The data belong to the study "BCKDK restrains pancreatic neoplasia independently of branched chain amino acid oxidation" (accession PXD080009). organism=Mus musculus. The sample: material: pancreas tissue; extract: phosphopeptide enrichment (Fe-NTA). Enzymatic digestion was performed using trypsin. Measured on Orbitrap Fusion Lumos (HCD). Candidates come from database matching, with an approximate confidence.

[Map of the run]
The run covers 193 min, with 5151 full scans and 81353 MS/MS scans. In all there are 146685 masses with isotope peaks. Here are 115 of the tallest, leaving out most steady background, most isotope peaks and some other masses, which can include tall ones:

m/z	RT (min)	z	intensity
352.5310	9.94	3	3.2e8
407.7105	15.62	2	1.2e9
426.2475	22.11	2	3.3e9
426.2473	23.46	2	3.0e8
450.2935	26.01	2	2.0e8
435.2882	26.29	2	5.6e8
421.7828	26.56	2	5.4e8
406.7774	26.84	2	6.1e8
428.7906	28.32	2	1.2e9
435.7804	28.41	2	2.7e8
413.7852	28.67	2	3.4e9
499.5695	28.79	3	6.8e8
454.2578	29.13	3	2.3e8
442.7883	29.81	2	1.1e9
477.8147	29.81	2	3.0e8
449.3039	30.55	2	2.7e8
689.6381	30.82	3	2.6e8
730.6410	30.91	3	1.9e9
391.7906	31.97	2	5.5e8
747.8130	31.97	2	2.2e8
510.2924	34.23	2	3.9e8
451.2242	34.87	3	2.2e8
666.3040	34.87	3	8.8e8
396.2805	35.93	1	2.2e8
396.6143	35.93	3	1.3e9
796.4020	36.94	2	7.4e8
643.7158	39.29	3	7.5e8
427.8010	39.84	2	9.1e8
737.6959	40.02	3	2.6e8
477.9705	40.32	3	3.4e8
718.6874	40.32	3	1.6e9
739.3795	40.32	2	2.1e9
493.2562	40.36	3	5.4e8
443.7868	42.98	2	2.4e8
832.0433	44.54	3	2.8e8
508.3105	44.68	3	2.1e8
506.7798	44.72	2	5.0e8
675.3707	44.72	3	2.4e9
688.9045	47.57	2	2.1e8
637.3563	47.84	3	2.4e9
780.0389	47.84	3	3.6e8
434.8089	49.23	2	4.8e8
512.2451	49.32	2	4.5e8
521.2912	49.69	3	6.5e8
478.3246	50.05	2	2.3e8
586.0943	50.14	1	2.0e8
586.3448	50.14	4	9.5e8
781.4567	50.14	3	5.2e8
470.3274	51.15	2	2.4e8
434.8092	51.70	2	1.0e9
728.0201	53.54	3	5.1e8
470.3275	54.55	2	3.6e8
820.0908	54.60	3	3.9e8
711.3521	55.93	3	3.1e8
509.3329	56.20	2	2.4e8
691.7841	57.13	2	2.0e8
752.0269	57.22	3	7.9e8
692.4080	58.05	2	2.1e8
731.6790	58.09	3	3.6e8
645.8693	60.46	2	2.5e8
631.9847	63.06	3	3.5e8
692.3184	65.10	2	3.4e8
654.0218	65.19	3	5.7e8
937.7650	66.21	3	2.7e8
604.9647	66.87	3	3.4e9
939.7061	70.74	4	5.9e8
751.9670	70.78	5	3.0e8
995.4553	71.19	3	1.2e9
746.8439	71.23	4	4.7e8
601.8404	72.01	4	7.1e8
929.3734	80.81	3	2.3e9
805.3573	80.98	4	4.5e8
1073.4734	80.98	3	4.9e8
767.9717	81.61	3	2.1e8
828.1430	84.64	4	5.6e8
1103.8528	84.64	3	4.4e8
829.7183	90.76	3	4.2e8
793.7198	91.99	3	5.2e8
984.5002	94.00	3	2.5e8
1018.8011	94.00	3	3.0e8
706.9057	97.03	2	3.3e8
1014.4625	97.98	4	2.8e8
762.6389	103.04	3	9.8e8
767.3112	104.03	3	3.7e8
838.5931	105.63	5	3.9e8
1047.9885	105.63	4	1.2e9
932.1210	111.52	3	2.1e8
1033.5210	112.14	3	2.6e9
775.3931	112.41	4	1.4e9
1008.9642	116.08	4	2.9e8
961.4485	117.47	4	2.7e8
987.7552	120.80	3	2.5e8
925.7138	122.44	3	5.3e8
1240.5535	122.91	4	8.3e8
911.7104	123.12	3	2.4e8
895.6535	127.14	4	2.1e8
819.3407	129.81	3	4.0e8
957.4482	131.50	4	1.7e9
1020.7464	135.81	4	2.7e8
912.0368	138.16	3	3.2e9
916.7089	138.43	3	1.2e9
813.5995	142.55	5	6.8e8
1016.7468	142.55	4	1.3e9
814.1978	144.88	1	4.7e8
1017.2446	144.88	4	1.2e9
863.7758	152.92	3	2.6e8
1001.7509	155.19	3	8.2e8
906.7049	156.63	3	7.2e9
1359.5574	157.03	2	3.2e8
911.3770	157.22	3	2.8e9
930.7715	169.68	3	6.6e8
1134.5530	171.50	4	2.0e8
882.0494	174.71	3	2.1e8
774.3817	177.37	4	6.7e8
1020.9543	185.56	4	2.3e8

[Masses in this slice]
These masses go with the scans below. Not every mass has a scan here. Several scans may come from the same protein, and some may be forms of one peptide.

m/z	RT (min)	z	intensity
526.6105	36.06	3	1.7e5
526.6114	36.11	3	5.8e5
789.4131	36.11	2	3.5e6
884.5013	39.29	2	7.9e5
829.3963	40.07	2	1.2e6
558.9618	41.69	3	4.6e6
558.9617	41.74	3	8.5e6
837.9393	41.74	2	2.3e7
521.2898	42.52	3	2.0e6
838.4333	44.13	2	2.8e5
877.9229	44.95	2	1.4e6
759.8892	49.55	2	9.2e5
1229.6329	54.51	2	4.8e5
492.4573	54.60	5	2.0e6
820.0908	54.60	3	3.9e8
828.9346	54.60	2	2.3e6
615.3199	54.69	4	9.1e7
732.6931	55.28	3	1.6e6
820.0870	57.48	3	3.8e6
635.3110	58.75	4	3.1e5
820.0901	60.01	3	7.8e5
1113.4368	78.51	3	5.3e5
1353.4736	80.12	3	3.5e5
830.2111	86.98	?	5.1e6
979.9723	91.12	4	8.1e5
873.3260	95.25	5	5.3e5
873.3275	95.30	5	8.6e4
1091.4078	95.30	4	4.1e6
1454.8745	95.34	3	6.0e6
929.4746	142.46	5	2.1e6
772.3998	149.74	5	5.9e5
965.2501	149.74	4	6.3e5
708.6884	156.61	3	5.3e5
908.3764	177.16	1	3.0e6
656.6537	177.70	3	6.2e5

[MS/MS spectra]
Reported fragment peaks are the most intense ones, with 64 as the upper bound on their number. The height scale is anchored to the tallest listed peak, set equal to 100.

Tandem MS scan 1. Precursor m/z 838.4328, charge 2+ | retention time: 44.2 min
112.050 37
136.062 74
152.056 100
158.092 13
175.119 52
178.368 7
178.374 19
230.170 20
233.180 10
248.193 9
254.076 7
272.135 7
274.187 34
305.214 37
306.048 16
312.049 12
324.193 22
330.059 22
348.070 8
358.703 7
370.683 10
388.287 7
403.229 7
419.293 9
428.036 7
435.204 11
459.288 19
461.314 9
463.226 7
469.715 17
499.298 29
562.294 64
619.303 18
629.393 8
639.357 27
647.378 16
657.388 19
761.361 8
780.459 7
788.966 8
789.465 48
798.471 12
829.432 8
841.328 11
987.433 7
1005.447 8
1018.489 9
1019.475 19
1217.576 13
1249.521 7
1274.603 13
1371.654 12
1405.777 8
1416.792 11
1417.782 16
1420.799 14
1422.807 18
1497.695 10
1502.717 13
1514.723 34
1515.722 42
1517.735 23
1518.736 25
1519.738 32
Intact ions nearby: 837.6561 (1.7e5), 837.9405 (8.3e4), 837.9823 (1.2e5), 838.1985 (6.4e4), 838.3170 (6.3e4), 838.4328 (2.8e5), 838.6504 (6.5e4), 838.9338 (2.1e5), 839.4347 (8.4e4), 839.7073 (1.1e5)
Best match: (+304.21)-PGPTPSGTN(+0.98)VGSSGR [80%]
Source protein: Protein transport protein Sec61 subunit beta (Sec61b, Q9CQS8), if the peptide is right
Identified fragments: 175.119 [y1]; 463.226 [y5]; 562.294 [y6]; 1019.475 [y11]; 1217.576 [y13]; 1274.603 [y14]; 459.288 [b2]; 657.388 [b4]; 158.092 [y1-NH3]; 629.393 [a4]; 829.432 [precursor-H2O++]; 305.214 [tag ion]

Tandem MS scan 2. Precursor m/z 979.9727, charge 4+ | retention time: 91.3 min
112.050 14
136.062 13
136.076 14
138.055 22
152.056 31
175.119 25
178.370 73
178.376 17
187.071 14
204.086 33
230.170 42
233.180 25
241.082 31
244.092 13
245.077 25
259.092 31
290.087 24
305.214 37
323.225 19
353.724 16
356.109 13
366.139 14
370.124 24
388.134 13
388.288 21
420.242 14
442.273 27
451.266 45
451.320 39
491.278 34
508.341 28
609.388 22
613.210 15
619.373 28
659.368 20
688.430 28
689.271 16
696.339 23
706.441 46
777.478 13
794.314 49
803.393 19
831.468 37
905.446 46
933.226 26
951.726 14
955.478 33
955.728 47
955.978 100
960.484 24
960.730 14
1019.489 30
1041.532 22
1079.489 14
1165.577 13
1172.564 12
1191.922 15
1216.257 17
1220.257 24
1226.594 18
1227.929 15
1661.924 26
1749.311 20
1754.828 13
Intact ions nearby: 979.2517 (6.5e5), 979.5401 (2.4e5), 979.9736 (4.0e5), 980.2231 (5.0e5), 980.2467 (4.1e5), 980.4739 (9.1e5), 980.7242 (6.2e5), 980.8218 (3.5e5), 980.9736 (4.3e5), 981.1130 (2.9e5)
Best match: (+304.21)-HC(+57.02)S(+79.97)EEK(+304.21)EDEEYMPIK(+304.21)NPNQDIYR [90%]
Source protein: Peptidyl-prolyl cis-trans isomerase-like 4 (Ppil4, Q9CXG3)
Identified fragments: 175.119 [y1]; 451.266 [y3]; 905.446 [y7]; 1019.489 [y8]; 1661.924 [y11]; 831.468 [y11++]; 442.273 [b1]; 803.393 [b8-H3PO4++]; 1079.489 [b12-H3PO4++]; 955.478 [precursor-H3PO4++++]; 136.076 [imm(Y)]; 305.214 [tag ion]; 955.728 [precursor-H3PO4++++ M+1]; 955.978 [precursor-H3PO4++++ M+2]

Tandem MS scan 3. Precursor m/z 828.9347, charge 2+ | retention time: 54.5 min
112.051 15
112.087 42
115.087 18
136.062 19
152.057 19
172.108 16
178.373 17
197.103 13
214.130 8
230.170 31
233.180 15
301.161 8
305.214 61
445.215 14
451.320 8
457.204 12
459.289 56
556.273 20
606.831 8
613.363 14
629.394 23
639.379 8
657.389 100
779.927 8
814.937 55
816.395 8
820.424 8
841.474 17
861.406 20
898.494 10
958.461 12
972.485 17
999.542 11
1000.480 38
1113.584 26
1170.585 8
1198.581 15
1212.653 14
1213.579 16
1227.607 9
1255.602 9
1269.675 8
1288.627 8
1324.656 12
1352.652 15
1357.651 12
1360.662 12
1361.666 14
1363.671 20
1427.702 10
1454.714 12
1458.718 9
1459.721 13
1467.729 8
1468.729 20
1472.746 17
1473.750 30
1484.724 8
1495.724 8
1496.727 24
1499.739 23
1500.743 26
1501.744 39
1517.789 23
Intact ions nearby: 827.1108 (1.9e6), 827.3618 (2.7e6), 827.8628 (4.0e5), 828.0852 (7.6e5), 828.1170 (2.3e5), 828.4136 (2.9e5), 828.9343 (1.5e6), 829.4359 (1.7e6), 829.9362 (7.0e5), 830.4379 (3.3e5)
Best match: not identified

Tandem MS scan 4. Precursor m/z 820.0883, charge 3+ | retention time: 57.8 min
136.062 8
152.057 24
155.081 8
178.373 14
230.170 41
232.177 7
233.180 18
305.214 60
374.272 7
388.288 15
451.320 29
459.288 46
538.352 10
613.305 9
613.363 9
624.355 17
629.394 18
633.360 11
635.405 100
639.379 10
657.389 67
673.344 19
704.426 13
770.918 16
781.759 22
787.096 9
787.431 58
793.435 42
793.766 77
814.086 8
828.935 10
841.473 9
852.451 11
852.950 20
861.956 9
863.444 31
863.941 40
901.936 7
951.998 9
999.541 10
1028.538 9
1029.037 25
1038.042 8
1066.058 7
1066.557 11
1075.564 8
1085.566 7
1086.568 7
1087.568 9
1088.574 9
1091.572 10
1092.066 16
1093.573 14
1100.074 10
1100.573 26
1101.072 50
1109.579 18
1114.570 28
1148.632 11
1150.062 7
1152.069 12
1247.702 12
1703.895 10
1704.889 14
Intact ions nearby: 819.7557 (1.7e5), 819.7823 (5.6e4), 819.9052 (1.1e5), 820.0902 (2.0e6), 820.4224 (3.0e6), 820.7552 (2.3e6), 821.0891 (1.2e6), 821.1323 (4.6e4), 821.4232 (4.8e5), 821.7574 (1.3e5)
Best match: (+304.21)-PGPTPSGTNVGSSGRS(+79.97)PSK(+304.21) [98%]
Source protein: Protein transport protein Sec61 subunit beta (Sec61b, Q9CQS8)
Identified fragments: 451.320 [y1]; 538.352 [y2]; 635.405 [y3]; 673.344 [y10++]; 459.288 [b2]; 657.389 [b4]; 841.473 [b6]; 999.541 [b8]; 828.935 [b15++]; 704.426 [y4-H3PO4]; 1148.632 [y9-H3PO4]; 1247.702 [y10-H3PO4]; 624.355 [y10-H3PO4++]; 1703.895 [y15-H3PO4]; 852.451 [y15-H3PO4++]; 639.379 [b4-H2O]; 863.444 [b16-H3PO4++]; 374.272 [a1]; 629.394 [a4]; 787.431 [precursor-H3PO4+++]; 814.086 [precursor-H2O+++]; 305.214 [tag ion]; 852.950 [y15-H3PO4++ M+1]; 863.941 [b16-H3PO4++ M+1]; 1704.889 [y15-H3PO4 M+1]

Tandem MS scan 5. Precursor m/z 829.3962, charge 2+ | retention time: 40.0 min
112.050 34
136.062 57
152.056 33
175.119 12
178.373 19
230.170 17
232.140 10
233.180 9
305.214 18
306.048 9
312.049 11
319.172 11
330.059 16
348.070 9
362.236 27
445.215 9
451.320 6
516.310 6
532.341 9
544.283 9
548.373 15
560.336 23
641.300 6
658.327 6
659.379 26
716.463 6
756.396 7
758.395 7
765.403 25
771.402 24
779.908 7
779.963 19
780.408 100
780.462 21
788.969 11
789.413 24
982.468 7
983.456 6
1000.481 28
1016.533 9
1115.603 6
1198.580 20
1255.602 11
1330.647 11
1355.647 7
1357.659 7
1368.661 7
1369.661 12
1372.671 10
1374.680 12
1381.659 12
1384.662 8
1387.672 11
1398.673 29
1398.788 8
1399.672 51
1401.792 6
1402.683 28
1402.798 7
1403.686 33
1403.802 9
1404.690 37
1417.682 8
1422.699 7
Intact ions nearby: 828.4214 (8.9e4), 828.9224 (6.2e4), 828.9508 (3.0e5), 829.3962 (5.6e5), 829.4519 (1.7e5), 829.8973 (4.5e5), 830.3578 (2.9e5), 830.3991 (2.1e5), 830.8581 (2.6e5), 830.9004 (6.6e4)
Best match: (+304.21)-GPTPSGTNVGS(+79.97)SGR [90%]; alternatively (+304.21)-GPTPSGTNVGSS(+79.97)GR [10%]
Localization is not certain.
Source protein: Protein transport protein Sec61 subunit beta (Sec61b, Q9CQS8)
Identified fragments, assuming the first: 175.119 [y1]; 232.140 [y2]; 319.172 [y3]; 362.236 [b1]; 560.336 [b3]; 1016.533 [b8]; 1115.603 [b9]; 445.215 [y5-H3PO4]; 544.283 [y6-H3PO4]; 658.327 [y7-H3PO4]; 1000.481 [y11-H3PO4]; 1198.580 [y13-H3PO4]; 532.341 [a3]; 780.408 [precursor-H3PO4++]; 305.214 [tag ion]

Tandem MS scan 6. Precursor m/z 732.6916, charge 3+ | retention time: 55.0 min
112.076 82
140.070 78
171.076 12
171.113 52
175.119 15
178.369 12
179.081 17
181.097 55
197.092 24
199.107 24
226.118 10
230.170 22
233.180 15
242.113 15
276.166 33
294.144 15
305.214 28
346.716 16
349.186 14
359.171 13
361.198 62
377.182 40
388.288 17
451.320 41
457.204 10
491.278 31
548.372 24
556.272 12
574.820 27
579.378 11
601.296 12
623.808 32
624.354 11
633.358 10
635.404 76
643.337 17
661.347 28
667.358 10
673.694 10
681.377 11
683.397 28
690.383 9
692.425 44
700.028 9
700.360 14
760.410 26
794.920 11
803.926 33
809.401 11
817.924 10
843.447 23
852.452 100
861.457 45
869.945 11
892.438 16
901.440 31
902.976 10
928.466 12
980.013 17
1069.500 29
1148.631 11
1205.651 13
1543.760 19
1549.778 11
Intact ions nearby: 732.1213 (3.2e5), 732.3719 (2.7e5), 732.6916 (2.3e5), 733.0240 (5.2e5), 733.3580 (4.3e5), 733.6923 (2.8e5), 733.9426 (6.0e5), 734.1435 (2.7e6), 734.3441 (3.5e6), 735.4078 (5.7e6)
Relative to scan 4, the neutral mass is about 262.19 Da lighter. Shared peaks include that scan's y1 and y3. Shifted by that mass: scan 4's b2 to 197.092.
Best match: (+42.01)-PGPTPSGTNVGSSGRS(+79.97)PSK(+304.21) [75%]; alternatively (+42.01)-PGPTPSGTNVGS(+79.97)SGRSPSK(+304.21) [15%]; alternatively (+42.01)-PGPTPSGTNVGSS(+79.97)GRSPSK(+304.21) [10%]
Localization is not certain.
Source protein: Protein transport protein Sec61 subunit beta (Sec61b, Q9CQS8)
Identified fragments, assuming the first: 451.320 [y1]; 635.404 [y3]; 623.808 [y9++]; 809.401 [y13++]; 901.440 [y15++]; 140.070 [b1]; 197.092 [b2]; 294.144 [b3]; 1148.631 [y9-H3PO4]; 574.820 [y9-H3PO4++]; 624.354 [y10-H3PO4++]; 681.377 [y11-H3PO4++]; 760.410 [y13-H3PO4++]; 803.926 [y14-H3PO4++]; 852.452 [y15-H3PO4++]; 892.438 [y15-H2O++]; 902.976 [y16-H3PO4++]; 980.013 [y18-H3PO4++]; 179.081 [b2-H2O]; 377.182 [b4-H2O]; 112.076 [a1]; 700.028 [precursor-H3PO4+++]; 171.113 [int. PT-CO]; 181.097 [int. PT-H2O]; 199.107 [int. PT]; 242.113 [int. PSG]; 457.204 [int. PSGTN]; 556.272 [int. PSGTNV]; 305.214 [tag ion]; 700.360 [precursor-H3PO4+++ M+1]

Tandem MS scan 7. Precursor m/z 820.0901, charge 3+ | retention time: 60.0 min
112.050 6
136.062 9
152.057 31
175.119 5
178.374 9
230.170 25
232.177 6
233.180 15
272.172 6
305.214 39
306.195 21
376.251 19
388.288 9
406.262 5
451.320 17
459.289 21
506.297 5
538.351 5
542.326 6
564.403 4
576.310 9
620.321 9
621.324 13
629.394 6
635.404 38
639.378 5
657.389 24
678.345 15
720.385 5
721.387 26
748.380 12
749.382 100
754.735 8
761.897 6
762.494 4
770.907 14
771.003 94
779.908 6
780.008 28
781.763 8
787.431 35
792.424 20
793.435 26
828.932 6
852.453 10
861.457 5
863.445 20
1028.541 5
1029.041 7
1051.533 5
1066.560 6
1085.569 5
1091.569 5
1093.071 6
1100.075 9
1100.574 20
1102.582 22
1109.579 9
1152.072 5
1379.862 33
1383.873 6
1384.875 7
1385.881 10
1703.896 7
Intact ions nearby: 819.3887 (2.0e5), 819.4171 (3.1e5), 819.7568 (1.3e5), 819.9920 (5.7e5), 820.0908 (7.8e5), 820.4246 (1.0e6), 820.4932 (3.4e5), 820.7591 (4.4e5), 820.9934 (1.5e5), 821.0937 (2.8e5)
The same precursor as scan 4, but 2 min later. Shared peaks include scan 4's b2, b4, b15++, y1, y2 and y3.
Best match: (+304.21)-PGPTPSGTNVGSSGRS(+79.97)PSK(+304.21) [80%]; alternatively (+304.21)-PGPTPS(+79.97)GTNVGSSGRSPSK(+304.21) [5%]
Localization is not certain.
Source protein: Protein transport protein Sec61 subunit beta (Sec61b, Q9CQS8)
Identified fragments, assuming the first: 451.320 [y1]; 538.351 [y2]; 635.404 [y3]; 459.289 [b2]; 657.389 [b4]; 828.932 [b15++]; 1703.896 [y15-H3PO4]; 852.453 [y15-H3PO4++]; 639.378 [b4-H2O]; 863.445 [b16-H3PO4++]; 629.394 [a4]; 787.431 [precursor-H3PO4+++]; 305.214 [tag ion]

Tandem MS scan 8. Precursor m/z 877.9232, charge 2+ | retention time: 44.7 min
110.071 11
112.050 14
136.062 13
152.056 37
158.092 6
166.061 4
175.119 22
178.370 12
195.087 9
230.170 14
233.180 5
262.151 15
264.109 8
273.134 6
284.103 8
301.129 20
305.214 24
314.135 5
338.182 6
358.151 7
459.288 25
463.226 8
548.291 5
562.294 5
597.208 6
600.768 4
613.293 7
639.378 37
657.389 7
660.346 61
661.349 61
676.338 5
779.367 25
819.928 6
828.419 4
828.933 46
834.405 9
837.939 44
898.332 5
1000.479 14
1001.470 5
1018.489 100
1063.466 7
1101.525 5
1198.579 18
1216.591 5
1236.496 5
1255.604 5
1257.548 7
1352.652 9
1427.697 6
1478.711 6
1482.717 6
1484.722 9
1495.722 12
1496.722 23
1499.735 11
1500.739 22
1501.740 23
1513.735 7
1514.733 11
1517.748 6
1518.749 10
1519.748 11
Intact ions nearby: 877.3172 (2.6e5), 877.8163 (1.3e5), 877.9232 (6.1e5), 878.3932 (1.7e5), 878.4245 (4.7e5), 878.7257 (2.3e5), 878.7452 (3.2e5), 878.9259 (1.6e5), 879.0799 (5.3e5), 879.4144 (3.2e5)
Best match: (+304.21)-PGPT(+79.97)PSGTNVGSSGR [95%]
Source protein: Protein transport protein Sec61 subunit beta (Sec61b, Q9CQS8)
Identified fragments: 175.119 [y1]; 463.226 [y5]; 562.294 [y6]; 676.338 [y7]; 1018.489 [y11]; 459.288 [b2]; 834.405 [b5]; 158.092 [y1-NH3]; 1000.479 [y11-H2O]; 1001.470 [y11-NH3]; 1101.525 [y12-H3PO4]; 1198.579 [y13-H3PO4]; 1255.604 [y14-H3PO4]; 639.378 [b4-H3PO4]; 828.933 [precursor-H3PO4++]; 305.214 [tag ion]

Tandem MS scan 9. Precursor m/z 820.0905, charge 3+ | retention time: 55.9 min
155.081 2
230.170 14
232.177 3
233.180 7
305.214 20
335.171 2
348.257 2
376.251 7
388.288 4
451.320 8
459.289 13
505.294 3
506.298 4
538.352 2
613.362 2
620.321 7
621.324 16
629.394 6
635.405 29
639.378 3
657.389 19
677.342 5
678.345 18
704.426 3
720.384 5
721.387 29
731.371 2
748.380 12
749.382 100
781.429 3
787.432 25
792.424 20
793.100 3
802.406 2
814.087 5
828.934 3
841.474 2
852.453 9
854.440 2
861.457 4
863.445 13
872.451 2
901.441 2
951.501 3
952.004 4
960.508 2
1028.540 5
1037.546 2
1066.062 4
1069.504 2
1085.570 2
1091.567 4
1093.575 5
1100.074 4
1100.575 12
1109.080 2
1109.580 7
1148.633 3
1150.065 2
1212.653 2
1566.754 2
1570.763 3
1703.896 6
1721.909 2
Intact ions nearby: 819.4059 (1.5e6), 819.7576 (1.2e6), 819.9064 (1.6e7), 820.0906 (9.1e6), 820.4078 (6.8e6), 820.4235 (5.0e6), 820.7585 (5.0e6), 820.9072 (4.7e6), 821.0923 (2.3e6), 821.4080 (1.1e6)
Same precursor as scan 4, but 2 min earlier. The peaks in common include scan 4's b2, b4, b6, b15++, y1, y2 and y3.
Best match: (+304.21)-PGPTPSGTNVGSSGRS(+79.97)PSK(+304.21) [90%]
Source protein: Protein transport protein Sec61 subunit beta (Sec61b, Q9CQS8)
Identified fragments: 451.320 [y1]; 538.352 [y2]; 635.405 [y3]; 802.406 [y4]; 901.441 [y15++]; 459.289 [b2]; 657.389 [b4]; 841.474 [b6]; 1212.653 [b10]; 828.934 [b15++]; 704.426 [y4-H3PO4]; 1148.633 [y9-H3PO4]; 1703.896 [y15-H3PO4]; 852.453 [y15-H3PO4++]; 951.501 [y17-H3PO4++]; 639.378 [b4-H2O]; 863.445 [b16-H3PO4++]; 629.394 [a4]; 787.432 [precursor-H3PO4+++]; 814.087 [precursor-H2O+++]; 305.214 [tag ion]; 952.004 [y17-H3PO4++ M+1]

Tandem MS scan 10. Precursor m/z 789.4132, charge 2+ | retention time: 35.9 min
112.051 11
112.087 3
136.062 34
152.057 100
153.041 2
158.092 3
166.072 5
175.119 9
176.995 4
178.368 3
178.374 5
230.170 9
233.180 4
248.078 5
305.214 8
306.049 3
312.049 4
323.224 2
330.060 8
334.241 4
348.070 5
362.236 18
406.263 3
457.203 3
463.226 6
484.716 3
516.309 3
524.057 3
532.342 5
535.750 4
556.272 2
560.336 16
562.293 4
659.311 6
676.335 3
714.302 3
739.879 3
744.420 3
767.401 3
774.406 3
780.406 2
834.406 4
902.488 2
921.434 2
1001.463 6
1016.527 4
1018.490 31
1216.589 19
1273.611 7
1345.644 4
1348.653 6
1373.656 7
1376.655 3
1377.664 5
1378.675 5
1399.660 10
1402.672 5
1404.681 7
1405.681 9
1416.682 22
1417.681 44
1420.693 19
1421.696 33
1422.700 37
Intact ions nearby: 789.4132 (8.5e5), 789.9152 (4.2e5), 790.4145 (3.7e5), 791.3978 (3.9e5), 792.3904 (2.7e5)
Against scan 5, the neutral mass is about 79.97 Da lighter. Recurring here: that scan's b1, b3, b8 and y1.
Best match: (+304.21)-GPTPSGTNVGSSGR [99%]
Source protein: Protein transport protein Sec61 subunit beta (Sec61b, Q9CQS8)
Identified fragments: 175.119 [y1]; 463.226 [y5]; 562.293 [y6]; 676.335 [y7]; 834.406 [y9]; 921.434 [y10]; 1018.490 [y11]; 1216.589 [y13]; 362.236 [b1]; 560.336 [b3]; 744.420 [b5]; 902.488 [b7]; 1016.527 [b8]; 158.092 [y1-NH3]; 659.311 [y7-NH3]; 1001.463 [y11-NH3]; 334.241 [a1]; 532.342 [a3]; 780.406 [precursor-H2O++]; 457.203 [int. PSGTN]; 556.272 [int. PSGTNV]; 112.087 [imm(R-NH3)]; 305.214 [tag ion]

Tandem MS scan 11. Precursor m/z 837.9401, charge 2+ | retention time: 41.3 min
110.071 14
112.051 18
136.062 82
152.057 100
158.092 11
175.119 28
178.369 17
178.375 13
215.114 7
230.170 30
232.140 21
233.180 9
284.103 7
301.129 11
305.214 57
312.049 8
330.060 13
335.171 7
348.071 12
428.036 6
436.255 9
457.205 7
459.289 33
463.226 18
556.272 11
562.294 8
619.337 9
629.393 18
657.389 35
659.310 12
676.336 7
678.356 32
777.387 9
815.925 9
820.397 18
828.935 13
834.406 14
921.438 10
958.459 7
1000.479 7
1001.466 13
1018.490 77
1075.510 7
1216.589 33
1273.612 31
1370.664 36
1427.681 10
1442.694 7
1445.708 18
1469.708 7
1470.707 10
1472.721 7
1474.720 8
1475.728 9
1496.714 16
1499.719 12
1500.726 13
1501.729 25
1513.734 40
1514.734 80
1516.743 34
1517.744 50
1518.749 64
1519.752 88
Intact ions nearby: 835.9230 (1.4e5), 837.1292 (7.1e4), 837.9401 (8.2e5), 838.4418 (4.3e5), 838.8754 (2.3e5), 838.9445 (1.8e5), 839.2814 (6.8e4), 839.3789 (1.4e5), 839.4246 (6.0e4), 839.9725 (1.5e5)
Compared with scan 8, the neutral mass is about 79.97 Da lighter. The peaks in common include scan 8's b2, y1, y5, y6, y7 and y11.
Best match: (+304.21)-PGPTPSGTNVGSSGR [99%]
Source protein: Protein transport protein Sec61 subunit beta (Sec61b, Q9CQS8)
Identified fragments: 175.119 [y1]; 232.140 [y2]; 463.226 [y5]; 562.294 [y6]; 676.336 [y7]; 777.387 [y8]; 834.406 [y9]; 921.438 [y10]; 1018.490 [y11]; 1216.589 [y13]; 1273.612 [y14]; 459.289 [b2]; 657.389 [b4]; 158.092 [y1-NH3]; 215.114 [y2-NH3]; 659.310 [y7-NH3]; 1000.479 [y11-H2O]; 1001.466 [y11-NH3]; 629.393 [a4]; 828.935 [precursor-H2O++]; 457.205 [int. PSGTN]; 556.272 [int. PSGTNV]; 305.214 [tag ion]

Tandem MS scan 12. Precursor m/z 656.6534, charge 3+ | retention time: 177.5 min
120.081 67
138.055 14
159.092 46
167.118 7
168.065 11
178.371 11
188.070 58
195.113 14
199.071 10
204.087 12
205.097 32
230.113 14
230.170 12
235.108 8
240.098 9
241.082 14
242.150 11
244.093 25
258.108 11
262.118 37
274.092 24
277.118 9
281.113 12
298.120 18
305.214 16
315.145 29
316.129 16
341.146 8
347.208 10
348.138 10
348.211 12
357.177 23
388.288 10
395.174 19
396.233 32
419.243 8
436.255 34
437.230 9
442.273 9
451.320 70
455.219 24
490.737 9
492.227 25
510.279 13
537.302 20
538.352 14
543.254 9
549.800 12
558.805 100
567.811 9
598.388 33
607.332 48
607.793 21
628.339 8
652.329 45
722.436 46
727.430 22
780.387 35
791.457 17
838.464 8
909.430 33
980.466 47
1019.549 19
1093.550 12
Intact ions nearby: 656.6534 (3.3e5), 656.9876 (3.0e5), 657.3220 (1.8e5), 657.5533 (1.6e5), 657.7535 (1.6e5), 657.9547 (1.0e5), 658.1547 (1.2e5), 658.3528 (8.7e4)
Best match: (+304.21)-MTDQEAIQDLWQW [99%]
Source protein: Nucleophosmin (Npm1, Q61937)
Identified fragments: 205.097 [y1]; 436.255 [b1]; 537.302 [b2]; 652.329 [b3]; 780.387 [b4]; 909.430 [b5]; 980.466 [b6]; 1093.550 [b7]; 315.145 [y2-H2O]; 316.129 [y2-NH3]; 357.177 [int. IQD]; 543.254 [int. QDLW]; 159.092 [imm(W)]; 305.214 [tag ion]

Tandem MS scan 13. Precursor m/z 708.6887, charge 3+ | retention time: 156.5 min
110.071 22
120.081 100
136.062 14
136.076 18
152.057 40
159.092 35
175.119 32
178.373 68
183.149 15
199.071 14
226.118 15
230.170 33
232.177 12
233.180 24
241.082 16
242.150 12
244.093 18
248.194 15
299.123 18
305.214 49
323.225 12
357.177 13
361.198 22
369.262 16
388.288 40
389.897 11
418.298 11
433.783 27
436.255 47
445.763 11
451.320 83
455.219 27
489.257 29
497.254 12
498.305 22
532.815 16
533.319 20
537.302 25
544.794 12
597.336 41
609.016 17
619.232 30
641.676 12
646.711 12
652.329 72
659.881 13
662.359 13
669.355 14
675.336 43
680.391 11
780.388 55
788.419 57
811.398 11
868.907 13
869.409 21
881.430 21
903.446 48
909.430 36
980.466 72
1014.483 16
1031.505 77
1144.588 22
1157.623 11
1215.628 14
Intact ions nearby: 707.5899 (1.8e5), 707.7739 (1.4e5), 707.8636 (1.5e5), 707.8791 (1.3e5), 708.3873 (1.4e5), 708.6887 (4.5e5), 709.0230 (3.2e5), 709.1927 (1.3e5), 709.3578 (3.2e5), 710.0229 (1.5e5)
Against scan 12, this peptide measures about 156.11 Da heavier. Recurring here: that scan's b1, b2, b3, b4, b5 and b6. Shifted by that mass: that scan's y1 to 361.198 (y2 here).
Best match: (+304.21)-MTDQEAIQDLWQWR [99%]
Source protein: Nucleophosmin (Npm1, Q61937)
Identified fragments: 175.119 [y1]; 361.198 [y2]; 489.257 [y3]; 675.336 [y4]; 788.419 [y5]; 903.446 [y6]; 1031.505 [y7]; 1144.588 [y8]; 1215.628 [y9]; 436.255 [b1]; 537.302 [b2]; 652.329 [b3]; 780.388 [b4]; 909.430 [b5]; 980.466 [b6]; 1014.483 [y7-NH3]; 881.430 [a5]; 357.177 [int. IQD]; 159.092 [imm(W)]; 305.214 [tag ion]

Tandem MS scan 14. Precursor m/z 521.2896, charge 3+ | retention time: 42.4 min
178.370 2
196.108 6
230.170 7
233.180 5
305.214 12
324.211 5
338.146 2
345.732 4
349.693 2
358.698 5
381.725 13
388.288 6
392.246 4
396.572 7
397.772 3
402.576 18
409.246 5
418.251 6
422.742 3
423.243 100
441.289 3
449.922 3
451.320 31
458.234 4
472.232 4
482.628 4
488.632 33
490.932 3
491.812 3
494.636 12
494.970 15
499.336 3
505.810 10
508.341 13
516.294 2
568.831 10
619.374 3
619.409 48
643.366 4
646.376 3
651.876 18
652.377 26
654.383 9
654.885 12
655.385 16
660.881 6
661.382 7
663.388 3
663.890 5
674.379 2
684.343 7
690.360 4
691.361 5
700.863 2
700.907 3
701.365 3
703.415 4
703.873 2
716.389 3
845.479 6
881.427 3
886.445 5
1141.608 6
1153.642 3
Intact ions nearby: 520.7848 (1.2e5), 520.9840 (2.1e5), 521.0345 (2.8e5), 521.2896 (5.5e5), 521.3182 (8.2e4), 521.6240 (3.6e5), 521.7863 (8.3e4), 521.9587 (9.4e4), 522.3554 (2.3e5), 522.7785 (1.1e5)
Best match: (+304.21)-SVRDT(+79.97)PAK(+304.21) [95%]
Source protein: Nucleophosmin (Npm1, Q61937)
Identified fragments: 451.320 [y1]; 619.409 [y3]; 392.246 [b1]; 324.211 [b3++]; 381.725 [b4++]; 472.232 [b5++]; 845.479 [b5-H3PO4]; 423.243 [b5-H3PO4++]; 488.632 [precursor-H3PO4+++]; 305.214 [tag ion]

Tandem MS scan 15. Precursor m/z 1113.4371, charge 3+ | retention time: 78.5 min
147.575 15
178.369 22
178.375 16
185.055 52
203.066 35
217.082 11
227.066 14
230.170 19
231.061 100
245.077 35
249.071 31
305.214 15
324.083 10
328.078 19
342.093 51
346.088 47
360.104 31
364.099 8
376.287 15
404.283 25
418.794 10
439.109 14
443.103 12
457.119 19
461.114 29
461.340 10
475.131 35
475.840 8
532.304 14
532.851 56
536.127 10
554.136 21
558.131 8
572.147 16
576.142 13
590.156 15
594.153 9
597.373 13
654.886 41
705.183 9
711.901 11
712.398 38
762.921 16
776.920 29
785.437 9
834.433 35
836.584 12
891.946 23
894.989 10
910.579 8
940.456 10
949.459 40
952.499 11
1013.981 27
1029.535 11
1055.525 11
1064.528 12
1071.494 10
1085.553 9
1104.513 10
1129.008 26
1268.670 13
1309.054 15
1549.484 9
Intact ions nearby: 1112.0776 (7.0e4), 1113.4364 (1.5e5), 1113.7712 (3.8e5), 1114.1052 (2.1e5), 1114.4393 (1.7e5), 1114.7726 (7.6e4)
Best match: (+304.21)-VK(+304.21)LDEDDEDDDEDDEDDEDDDDD [99%]
Source protein: Nucleophosmin (Npm1, Q61937)
Identified fragments: 249.071 [y2]; 364.099 [y3]; 594.153 [y5]; 404.283 [b1]; 836.584 [b2]; 418.794 [b2++]; 532.851 [b4++]; 597.373 [b5++]; 654.886 [b6++]; 712.398 [b7++]; 776.920 [b8++]; 834.433 [b9++]; 891.946 [b10++]; 949.459 [b11++]; 1013.981 [b12++]; 1071.494 [b13++]; 1129.008 [b14++]; 231.061 [y2-H2O]; 346.088 [y3-H2O]; 461.114 [y4-H2O]; 576.142 [y5-H2O]; 705.183 [y6-H2O]; 940.456 [b11-H2O++]; 376.287 [a1]; 217.082 [int. DE-CO]; 227.066 [int. DE-H2O]; 245.077 [int. DE]; 342.093 [int. DED-H2O]; 360.104 [int. DED]; 475.131 [int. DEDD]; 305.214 [tag ion]

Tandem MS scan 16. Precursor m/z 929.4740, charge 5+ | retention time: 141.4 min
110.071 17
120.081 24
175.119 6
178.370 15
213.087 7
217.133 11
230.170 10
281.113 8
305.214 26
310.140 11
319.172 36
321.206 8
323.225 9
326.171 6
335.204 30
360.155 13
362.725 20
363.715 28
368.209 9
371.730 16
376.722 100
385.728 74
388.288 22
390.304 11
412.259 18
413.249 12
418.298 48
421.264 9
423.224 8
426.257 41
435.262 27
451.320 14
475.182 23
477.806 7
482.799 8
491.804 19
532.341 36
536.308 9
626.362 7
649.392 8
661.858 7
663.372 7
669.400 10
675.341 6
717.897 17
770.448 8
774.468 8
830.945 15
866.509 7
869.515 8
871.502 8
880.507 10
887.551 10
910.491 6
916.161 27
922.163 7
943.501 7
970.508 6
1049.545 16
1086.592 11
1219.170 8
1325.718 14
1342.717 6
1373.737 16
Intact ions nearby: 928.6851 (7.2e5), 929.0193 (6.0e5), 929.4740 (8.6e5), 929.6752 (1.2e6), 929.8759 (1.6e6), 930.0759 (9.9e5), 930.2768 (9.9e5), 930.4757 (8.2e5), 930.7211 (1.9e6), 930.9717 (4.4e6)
Best match: (+304.21)-INHTVILDDPFDDPPDLLIPDRS(+79.97)PEPTK(+304.21)EQLDSGR [90%]
Source protein: Peptidyl-prolyl cis-trans isomerase-like 4 (Ppil4, Q9CXG3)
Identified fragments: 175.119 [y1]; 319.172 [y3]; 675.341 [y6]; 717.897 [y10++]; 830.945 [y12++]; 418.298 [b1]; 532.341 [b2]; 669.400 [b3]; 335.204 [b3++]; 770.448 [b4]; 385.728 [b4++]; 869.515 [b5]; 435.262 [b5++]; 491.804 [b6++]; 663.372 [b9++]; 943.501 [y14-H3PO4++]; 1049.545 [y16-H3PO4++]; 1219.170 [y19-H3PO4++]; 1373.737 [y22-H3PO4++]; 376.722 [b4-H2O++]; 426.257 [b5-H2O++]; 482.799 [b6-H2O++]; 390.304 [a1]; 213.087 [int. DP]; 310.140 [int. DPP]; 326.171 [int. PDL]; 360.155 [int. DPF]; 423.224 [int. PPDL]; 475.182 [int. DDPF]; 536.308 [int. PPDLL]; 649.392 [int. PPDLLI]; 110.071 [imm(H)]; 120.081 [imm(F)]; 305.214 [tag ion]

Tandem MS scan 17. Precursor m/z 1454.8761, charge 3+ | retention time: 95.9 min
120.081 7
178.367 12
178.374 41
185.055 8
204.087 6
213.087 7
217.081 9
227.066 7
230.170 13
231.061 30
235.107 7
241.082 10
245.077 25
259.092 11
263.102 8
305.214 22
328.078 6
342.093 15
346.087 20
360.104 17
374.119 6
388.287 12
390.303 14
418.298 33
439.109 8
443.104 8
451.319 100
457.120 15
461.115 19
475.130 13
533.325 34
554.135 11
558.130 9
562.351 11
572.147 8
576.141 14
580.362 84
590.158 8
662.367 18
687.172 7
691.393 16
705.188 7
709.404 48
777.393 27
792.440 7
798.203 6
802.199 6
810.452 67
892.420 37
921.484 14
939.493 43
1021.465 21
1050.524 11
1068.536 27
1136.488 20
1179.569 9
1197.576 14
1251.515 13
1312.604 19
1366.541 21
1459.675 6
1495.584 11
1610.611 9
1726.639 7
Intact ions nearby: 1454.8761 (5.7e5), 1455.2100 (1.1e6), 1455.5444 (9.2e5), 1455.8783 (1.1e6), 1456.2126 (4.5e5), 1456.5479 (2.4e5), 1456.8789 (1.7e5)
Best match: (+304.21)-LDEDDEDDDEDDEDDEDDDDDDFDEEETEEK(+304.21) [99%]
Source protein: Nucleophosmin (Npm1, Q61937)
Identified fragments: 451.319 [y1]; 580.362 [y2]; 709.404 [y3]; 810.452 [y4]; 939.493 [y5]; 1068.536 [y6]; 1197.576 [y7]; 1312.604 [y8]; 1459.675 [y9]; 418.298 [b1]; 533.325 [b2]; 662.367 [b3]; 777.393 [b4]; 892.420 [b5]; 1021.465 [b6]; 1136.488 [b7]; 1251.515 [b8]; 1366.541 [b9]; 1495.584 [b10]; 1610.611 [b11]; 562.351 [y2-H2O]; 691.393 [y3-H2O]; 792.440 [y4-H2O]; 921.484 [y5-H2O]; 1050.524 [y6-H2O]; 1179.569 [y7-H2O]; 390.303 [a1]; 217.081 [int. DE-CO]; 227.066 [int. DE-H2O]; 231.061 [int. DD]; 235.107 [int. DF-CO]; 241.082 [int. EE-H2O]; 245.077 [int. DE]; 259.092 [int. EE]; 263.102 [int. DF]; 342.093 [int. DED-H2O]; 346.087 [int. DDD]; 360.104 [int. DED]; 374.119 [int. DEE]; 461.115 [int. DDDD]; 475.130 [int. DEDD]; 120.081 [imm(F)]; 305.214 [tag ion]

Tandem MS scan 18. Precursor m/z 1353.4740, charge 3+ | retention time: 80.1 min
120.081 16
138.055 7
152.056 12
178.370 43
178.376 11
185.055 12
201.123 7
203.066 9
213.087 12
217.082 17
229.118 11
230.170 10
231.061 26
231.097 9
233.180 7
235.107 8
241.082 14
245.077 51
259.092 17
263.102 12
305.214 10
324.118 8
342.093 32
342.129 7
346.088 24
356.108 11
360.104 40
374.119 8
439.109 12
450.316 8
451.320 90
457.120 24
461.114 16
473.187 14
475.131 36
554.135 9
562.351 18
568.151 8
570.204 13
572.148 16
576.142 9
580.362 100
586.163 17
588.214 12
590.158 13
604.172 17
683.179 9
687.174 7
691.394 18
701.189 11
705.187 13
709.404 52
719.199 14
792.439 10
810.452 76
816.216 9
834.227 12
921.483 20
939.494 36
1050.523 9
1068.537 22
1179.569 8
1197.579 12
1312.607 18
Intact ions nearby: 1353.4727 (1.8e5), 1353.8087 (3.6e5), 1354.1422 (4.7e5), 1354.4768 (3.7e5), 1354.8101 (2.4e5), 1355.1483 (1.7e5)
Compared with scan 17, this peptide measures about 304.21 Da lighter. The peaks in common include scan 17's y1, y2, y3, y4, y5, y6, y7 and y8. Moved by the same mass: scan 17's b2 to 229.118, b4 to 473.187, b5 to 588.214.
Best match: LDEDDEDDDEDDEDDEDDDDDDFDEEETEEK(+304.21) [90%]
Source protein: Nucleophosmin (Npm1, Q61937)
Identified fragments: 451.320 [y1]; 580.362 [y2]; 709.404 [y3]; 810.452 [y4]; 939.494 [y5]; 1068.537 [y6]; 1197.579 [y7]; 1312.607 [y8]; 229.118 [b2]; 473.187 [b4]; 588.214 [b5]; 562.351 [y2-H2O]; 691.394 [y3-H2O]; 792.439 [y4-H2O]; 921.483 [y5-H2O]; 1050.523 [y6-H2O]; 1179.569 [y7-H2O]; 570.204 [b5-H2O]; 201.123 [a2]; 203.066 [int. DD-CO]; 213.087 [int. ET-H2O]; 217.082 [int. DE-CO]; 231.061 [int. DD]; 231.097 [int. ET]; 235.107 [int. DF-CO]; 241.082 [int. EE-H2O]; 245.077 [int. DE]; 259.092 [int. EE]; 263.102 [int. DF]; 342.093 [int. DED-H2O]; 346.088 [int. DDD]; 356.108 [int. DEE-H2O]; 360.104 [int. DED]; 374.119 [int. DEE]; 461.114 [int. DDDD]; 475.131 [int. DEDD]; 120.081 [imm(F)]; 305.214 [tag ion]

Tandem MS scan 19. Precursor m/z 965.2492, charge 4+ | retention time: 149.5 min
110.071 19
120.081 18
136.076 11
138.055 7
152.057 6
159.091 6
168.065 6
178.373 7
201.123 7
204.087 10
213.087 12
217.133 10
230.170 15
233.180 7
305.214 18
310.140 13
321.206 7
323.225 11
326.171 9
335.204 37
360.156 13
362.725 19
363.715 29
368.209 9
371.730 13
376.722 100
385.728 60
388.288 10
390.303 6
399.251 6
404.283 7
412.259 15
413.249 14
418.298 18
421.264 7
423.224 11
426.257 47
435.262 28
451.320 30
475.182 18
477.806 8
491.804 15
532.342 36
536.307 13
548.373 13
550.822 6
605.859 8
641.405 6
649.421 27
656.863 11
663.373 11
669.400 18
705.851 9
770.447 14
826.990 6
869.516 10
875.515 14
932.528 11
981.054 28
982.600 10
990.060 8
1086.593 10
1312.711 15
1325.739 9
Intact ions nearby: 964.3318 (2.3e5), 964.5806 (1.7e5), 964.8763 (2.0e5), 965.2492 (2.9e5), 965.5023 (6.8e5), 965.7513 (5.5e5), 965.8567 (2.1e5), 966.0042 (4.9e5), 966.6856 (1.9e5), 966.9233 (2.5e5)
Compared with scan 16, the neutral mass is about 785.37 Da lighter. The peaks in common include that scan's b3, b3++, b4, b4++, b5, b5++, b6++ and b9++.
Best match: (+304.21)-INHTVILDDPFDDPPDLLIPDRS(+79.97)PEPTK(+304.21) [95%]
Source protein: Peptidyl-prolyl cis-trans isomerase-like 4 (Ppil4, Q9CXG3)
Identified fragments: 451.320 [y1]; 649.421 [y3]; 875.515 [y5]; 705.851 [y9++]; 418.298 [b1]; 532.342 [b2]; 669.400 [b3]; 335.204 [b3++]; 770.447 [b4]; 385.728 [b4++]; 869.516 [b5]; 435.262 [b5++]; 982.600 [b6]; 491.804 [b6++]; 605.859 [b8++]; 1325.739 [b9]; 663.373 [b9++]; 550.822 [y7-H3PO4++]; 1312.711 [y9-H3PO4]; 656.863 [y9-H3PO4++]; 932.528 [y14-H3PO4++]; 981.054 [y15-H3PO4++]; 376.722 [b4-H2O++]; 426.257 [b5-H2O++]; 390.303 [a1]; 641.405 [a3]; 201.123 [int. TV]; 213.087 [int. DP]; 310.140 [int. DPP]; 326.171 [int. PDL]; 360.156 [int. DPF]; 423.224 [int. PPDL]; 475.182 [int. DDPF]; 536.307 [int. PPDLL]; 110.071 [imm(H)]; 120.081 [imm(F)]; 305.214 [tag ion]

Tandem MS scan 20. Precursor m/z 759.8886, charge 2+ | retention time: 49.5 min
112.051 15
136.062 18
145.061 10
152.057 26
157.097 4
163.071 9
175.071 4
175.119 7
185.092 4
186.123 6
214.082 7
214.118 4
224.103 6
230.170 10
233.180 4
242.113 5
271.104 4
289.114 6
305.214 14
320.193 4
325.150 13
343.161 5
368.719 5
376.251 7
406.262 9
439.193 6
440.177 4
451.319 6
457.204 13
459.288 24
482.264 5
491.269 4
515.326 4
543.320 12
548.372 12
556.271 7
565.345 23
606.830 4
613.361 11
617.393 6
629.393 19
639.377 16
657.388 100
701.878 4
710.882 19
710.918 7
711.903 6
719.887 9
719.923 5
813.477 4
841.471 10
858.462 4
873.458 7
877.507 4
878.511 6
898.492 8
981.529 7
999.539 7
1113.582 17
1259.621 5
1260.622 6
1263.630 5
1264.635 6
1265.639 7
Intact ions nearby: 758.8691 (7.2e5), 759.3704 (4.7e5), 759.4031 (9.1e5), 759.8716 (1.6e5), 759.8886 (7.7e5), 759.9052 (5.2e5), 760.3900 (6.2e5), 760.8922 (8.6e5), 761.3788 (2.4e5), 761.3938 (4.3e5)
Against scan 4, the neutral mass is about 939.48 Da lighter. Recurring here: that scan's b2, b4, b6 and b8.
Best match: (+304.21)-PGPTPSGTNVGSSG [99%]
Source protein: Protein transport protein Sec61 subunit beta (Sec61b, Q9CQS8)
Identified fragments: 163.071 [y2]; 459.288 [b2]; 657.388 [b4]; 841.471 [b6]; 898.492 [b7]; 999.539 [b8]; 1113.582 [b9]; 145.061 [y2-H2O]; 289.114 [y4-H2O]; 639.377 [b4-H2O]; 981.529 [b8-H2O]; 629.393 [a4]; 813.477 [a6]; 224.103 [int. PSG-H2O]; 242.113 [int. PSG]; 343.161 [int. TPSG]; 457.204 [int. PSGTN]; 556.271 [int. PSGTNV]; 305.214 [tag ion]

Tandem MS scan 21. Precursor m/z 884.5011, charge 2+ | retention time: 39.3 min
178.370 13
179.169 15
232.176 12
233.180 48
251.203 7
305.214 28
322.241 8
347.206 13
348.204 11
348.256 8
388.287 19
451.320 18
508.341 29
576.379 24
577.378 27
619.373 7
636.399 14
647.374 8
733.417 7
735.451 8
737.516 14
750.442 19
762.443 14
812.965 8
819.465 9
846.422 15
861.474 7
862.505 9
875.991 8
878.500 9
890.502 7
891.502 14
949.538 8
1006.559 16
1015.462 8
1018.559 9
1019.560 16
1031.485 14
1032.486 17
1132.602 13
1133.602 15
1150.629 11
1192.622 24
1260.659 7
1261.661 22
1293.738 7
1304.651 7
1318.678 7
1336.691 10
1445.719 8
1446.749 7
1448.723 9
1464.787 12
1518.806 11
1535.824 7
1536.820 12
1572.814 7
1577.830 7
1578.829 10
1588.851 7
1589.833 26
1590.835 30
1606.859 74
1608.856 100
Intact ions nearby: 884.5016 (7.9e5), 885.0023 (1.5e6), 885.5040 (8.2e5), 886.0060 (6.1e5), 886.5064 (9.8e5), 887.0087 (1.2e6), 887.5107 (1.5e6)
Best match: (+304.21)-K(+304.21)S(+79.97)NQNGK(+304.21) [25%]; alternatively (+304.21)-K(+304.21)S(+79.97)NNQGK(+304.21) [20%]
Two adjacent residues could be the other way round.
Source protein: Nucleophosmin (Npm1, Q61937), if the peptide is right
Identified fragments, assuming the first: 451.320 [y1]; 508.341 [y2]; 750.442 [y4]; 1031.485 [y6]; 737.516 [b1]; 1018.559 [b3]; 1260.659 [b5]; 733.417 [y4-NH3]; 875.991 [precursor-NH3++]; 305.214 [tag ion]; 1032.486 [y6 M+1]

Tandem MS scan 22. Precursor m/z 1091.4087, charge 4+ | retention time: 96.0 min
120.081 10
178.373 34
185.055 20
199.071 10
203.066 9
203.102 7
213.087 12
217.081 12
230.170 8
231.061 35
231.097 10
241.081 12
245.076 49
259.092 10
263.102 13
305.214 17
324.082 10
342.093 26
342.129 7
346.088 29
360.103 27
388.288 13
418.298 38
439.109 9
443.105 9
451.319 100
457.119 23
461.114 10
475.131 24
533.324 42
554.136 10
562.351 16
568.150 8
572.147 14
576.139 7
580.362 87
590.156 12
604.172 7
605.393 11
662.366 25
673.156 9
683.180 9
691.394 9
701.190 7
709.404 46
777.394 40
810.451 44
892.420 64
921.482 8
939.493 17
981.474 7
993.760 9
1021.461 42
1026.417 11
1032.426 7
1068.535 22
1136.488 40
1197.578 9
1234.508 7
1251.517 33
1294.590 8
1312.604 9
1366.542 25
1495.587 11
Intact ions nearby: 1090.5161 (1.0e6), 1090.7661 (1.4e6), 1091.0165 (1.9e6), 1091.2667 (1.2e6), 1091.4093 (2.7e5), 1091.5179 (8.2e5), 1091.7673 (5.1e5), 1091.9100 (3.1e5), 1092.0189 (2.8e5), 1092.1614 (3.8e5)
The same neutral mass as scan 17, at another charge and at about the same time. The peaks in common include that scan's y1, y2, y3, y4, y5, y6, y7 and y8.
Best match: (+304.21)-LDEDDEDDDEDDEDDEDDDDDDFDEEETEEK(+304.21) [99%]
Source protein: Nucleophosmin (Npm1, Q61937)
Identified fragments: 451.319 [y1]; 580.362 [y2]; 709.404 [y3]; 810.451 [y4]; 939.493 [y5]; 1068.535 [y6]; 1197.578 [y7]; 1312.604 [y8]; 418.298 [b1]; 533.324 [b2]; 662.366 [b3]; 777.394 [b4]; 892.420 [b5]; 1021.461 [b6]; 1136.488 [b7]; 1251.517 [b8]; 1366.542 [b9]; 1495.587 [b10]; 562.351 [y2-H2O]; 691.394 [y3-H2O]; 921.482 [y5-H2O]; 1294.590 [y8-H2O]; 203.066 [int. DD-CO]; 203.102 [int. ET-CO]; 213.087 [int. ET-H2O]; 217.081 [int. DE-CO]; 231.061 [int. DD]; 231.097 [int. ET]; 241.081 [int. EE-H2O]; 245.076 [int. DE]; 259.092 [int. EE]; 263.102 [int. DF]; 342.093 [int. DED-H2O]; 346.088 [int. DDD]; 360.103 [int. DED]; 461.114 [int. DDDD]; 475.131 [int. DEDD]; 120.081 [imm(F)]; 305.214 [tag ion]

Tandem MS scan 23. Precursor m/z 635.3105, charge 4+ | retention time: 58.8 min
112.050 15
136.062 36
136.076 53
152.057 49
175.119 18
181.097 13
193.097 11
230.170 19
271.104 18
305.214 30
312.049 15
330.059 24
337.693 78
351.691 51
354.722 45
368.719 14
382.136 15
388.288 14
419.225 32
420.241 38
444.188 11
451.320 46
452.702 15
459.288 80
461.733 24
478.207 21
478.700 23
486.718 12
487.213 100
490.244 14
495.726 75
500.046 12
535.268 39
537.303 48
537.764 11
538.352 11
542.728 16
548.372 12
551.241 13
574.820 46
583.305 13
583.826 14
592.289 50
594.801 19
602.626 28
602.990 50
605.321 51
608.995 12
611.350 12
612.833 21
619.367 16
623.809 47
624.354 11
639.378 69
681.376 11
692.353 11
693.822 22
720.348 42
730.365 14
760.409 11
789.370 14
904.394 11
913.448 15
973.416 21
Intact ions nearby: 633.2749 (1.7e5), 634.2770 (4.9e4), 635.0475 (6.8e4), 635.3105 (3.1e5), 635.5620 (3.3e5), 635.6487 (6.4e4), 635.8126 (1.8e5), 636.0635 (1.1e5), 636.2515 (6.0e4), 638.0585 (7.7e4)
Best match: (+304.21)-PGPT(+79.97)PSGTNVGSSGRS(+79.97)PSK(+304.21) [30%]; alternatively (+304.21)-PGPT(+79.97)PSGTNVGS(+79.97)SGRSPSK(+304.21) [25%]; alternatively (+304.21)-PGPT(+79.97)PSGTNVGSS(+79.97)GRSPSK(+304.21) [20%]
Localization is not certain.
Source protein: Protein transport protein Sec61 subunit beta (Sec61b, Q9CQS8), if the peptide is right
Identified fragments, assuming the first: 451.320 [y1]; 538.352 [y2]; 623.809 [y9++]; 730.365 [y11++]; 459.288 [b2]; 574.820 [y9-H3PO4++]; 624.354 [y10-H3PO4++]; 681.376 [y11-H3PO4++]; 760.409 [y13-H3PO4++]; 639.378 [b4-H3PO4]; 305.214 [tag ion]

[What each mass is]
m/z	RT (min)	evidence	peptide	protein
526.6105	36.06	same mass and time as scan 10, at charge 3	(+304.21)-GPTPSGTNVGSSGR	Sec61b
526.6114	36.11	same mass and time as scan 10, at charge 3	(+304.21)-GPTPSGTNVGSSGR	Sec61b
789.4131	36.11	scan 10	(+304.21)-GPTPSGTNVGSSGR	Sec61b
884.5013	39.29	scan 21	(+304.21)-K(+304.21)S(+79.97)NQNGK(+304.21) (only a guess)	Npm1, if the peptide is right
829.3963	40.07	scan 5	(+304.21)-GPTPSGTNVGS(+79.97)SGR (site uncertain)	Sec61b
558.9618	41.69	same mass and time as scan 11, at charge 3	(+304.21)-PGPTPSGTNVGSSGR	Sec61b
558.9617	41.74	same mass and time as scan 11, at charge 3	(+304.21)-PGPTPSGTNVGSSGR	Sec61b
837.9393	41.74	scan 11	(+304.21)-PGPTPSGTNVGSSGR	Sec61b
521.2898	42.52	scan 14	(+304.21)-SVRDT(+79.97)PAK(+304.21)	Npm1
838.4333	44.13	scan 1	(+304.21)-PGPTPSGTN(+0.98)VGSSGR (uncertain)	Sec61b, if the peptide is right
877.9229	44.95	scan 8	(+304.21)-PGPT(+79.97)PSGTNVGSSGR	Sec61b
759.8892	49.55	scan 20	(+304.21)-PGPTPSGTNVGSSG	Sec61b
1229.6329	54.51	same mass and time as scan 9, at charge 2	(+304.21)-PGPTPSGTNVGSSGRS(+79.97)PSK(+304.21)	Sec61b
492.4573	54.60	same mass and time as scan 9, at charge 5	(+304.21)-PGPTPSGTNVGSSGRS(+79.97)PSK(+304.21)	Sec61b
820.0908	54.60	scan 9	(+304.21)-PGPTPSGTNVGSSGRS(+79.97)PSK(+304.21)	Sec61b
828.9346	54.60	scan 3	unknown	-
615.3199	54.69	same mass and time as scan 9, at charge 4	(+304.21)-PGPTPSGTNVGSSGRS(+79.97)PSK(+304.21)	Sec61b
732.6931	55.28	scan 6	(+42.01)-PGPTPSGTNVGSSGRS(+79.97)PSK(+304.21) (site uncertain)	Sec61b
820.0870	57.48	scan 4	(+304.21)-PGPTPSGTNVGSSGRS(+79.97)PSK(+304.21)	Sec61b
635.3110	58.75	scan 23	(+304.21)-PGPT(+79.97)PSGTNVGSSGRS(+79.97)PSK(+304.21) (only a guess)	Sec61b, if the peptide is right
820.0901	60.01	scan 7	(+304.21)-PGPTPSGTNVGSSGRS(+79.97)PSK(+304.21) (site uncertain)	Sec61b
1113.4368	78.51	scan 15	(+304.21)-VK(+304.21)LDEDDEDDDEDDEDDEDDDDD	Npm1
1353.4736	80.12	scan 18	LDEDDEDDDEDDEDDEDDDDDDFDEEETEEK(+304.21)	Npm1
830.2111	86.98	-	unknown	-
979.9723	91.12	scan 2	(+304.21)-HC(+57.02)S(+79.97)EEK(+304.21)EDEEYMPIK(+304.21)NPNQDIYR	Ppil4
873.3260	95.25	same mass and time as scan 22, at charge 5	(+304.21)-LDEDDEDDDEDDEDDEDDDDDDFDEEETEEK(+304.21)	Npm1
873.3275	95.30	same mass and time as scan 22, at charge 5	(+304.21)-LDEDDEDDDEDDEDDEDDDDDDFDEEETEEK(+304.21)	Npm1
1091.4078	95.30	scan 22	(+304.21)-LDEDDEDDDEDDEDDEDDDDDDFDEEETEEK(+304.21)	Npm1
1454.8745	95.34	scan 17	(+304.21)-LDEDDEDDDEDDEDDEDDDDDDFDEEETEEK(+304.21)	Npm1
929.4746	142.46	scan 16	(+304.21)-INHTVILDDPFDDPPDLLIPDRS(+79.97)PEPTK(+304.21)EQLDSGR	Ppil4
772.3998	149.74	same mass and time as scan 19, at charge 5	(+304.21)-INHTVILDDPFDDPPDLLIPDRS(+79.97)PEPTK(+304.21)	Ppil4
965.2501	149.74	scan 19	(+304.21)-INHTVILDDPFDDPPDLLIPDRS(+79.97)PEPTK(+304.21)	Ppil4
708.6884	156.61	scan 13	(+304.21)-MTDQEAIQDLWQWR	Npm1
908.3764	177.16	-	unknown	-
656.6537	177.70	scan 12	(+304.21)-MTDQEAIQDLWQW	Npm1

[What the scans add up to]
- Scans 2, 16 and 19: 3 peptides of Peptidyl-prolyl cis-trans isomerase-like 4 (Ppil4, Q9CXG3). These scans cover residues 156-190 and 391-413 of its 492 residues.
- Scans 4, 5, 6, 7, 8, 9, 10, 11 and 20: 4 peptides of Protein transport protein Sec61 subunit beta (Sec61b, Q9CQS8). These scans cover residues 2-20 of its 96 residues. Scans 1 and 23 may belong here too.
- Scans 12, 13, 14, 15, 17, 18 and 22: 5 peptides of Nucleophosmin (Npm1, Q61937). These scans cover residues 156-188, 194-201 and 276-289 of its 292 residues. Scan 21 may belong here too.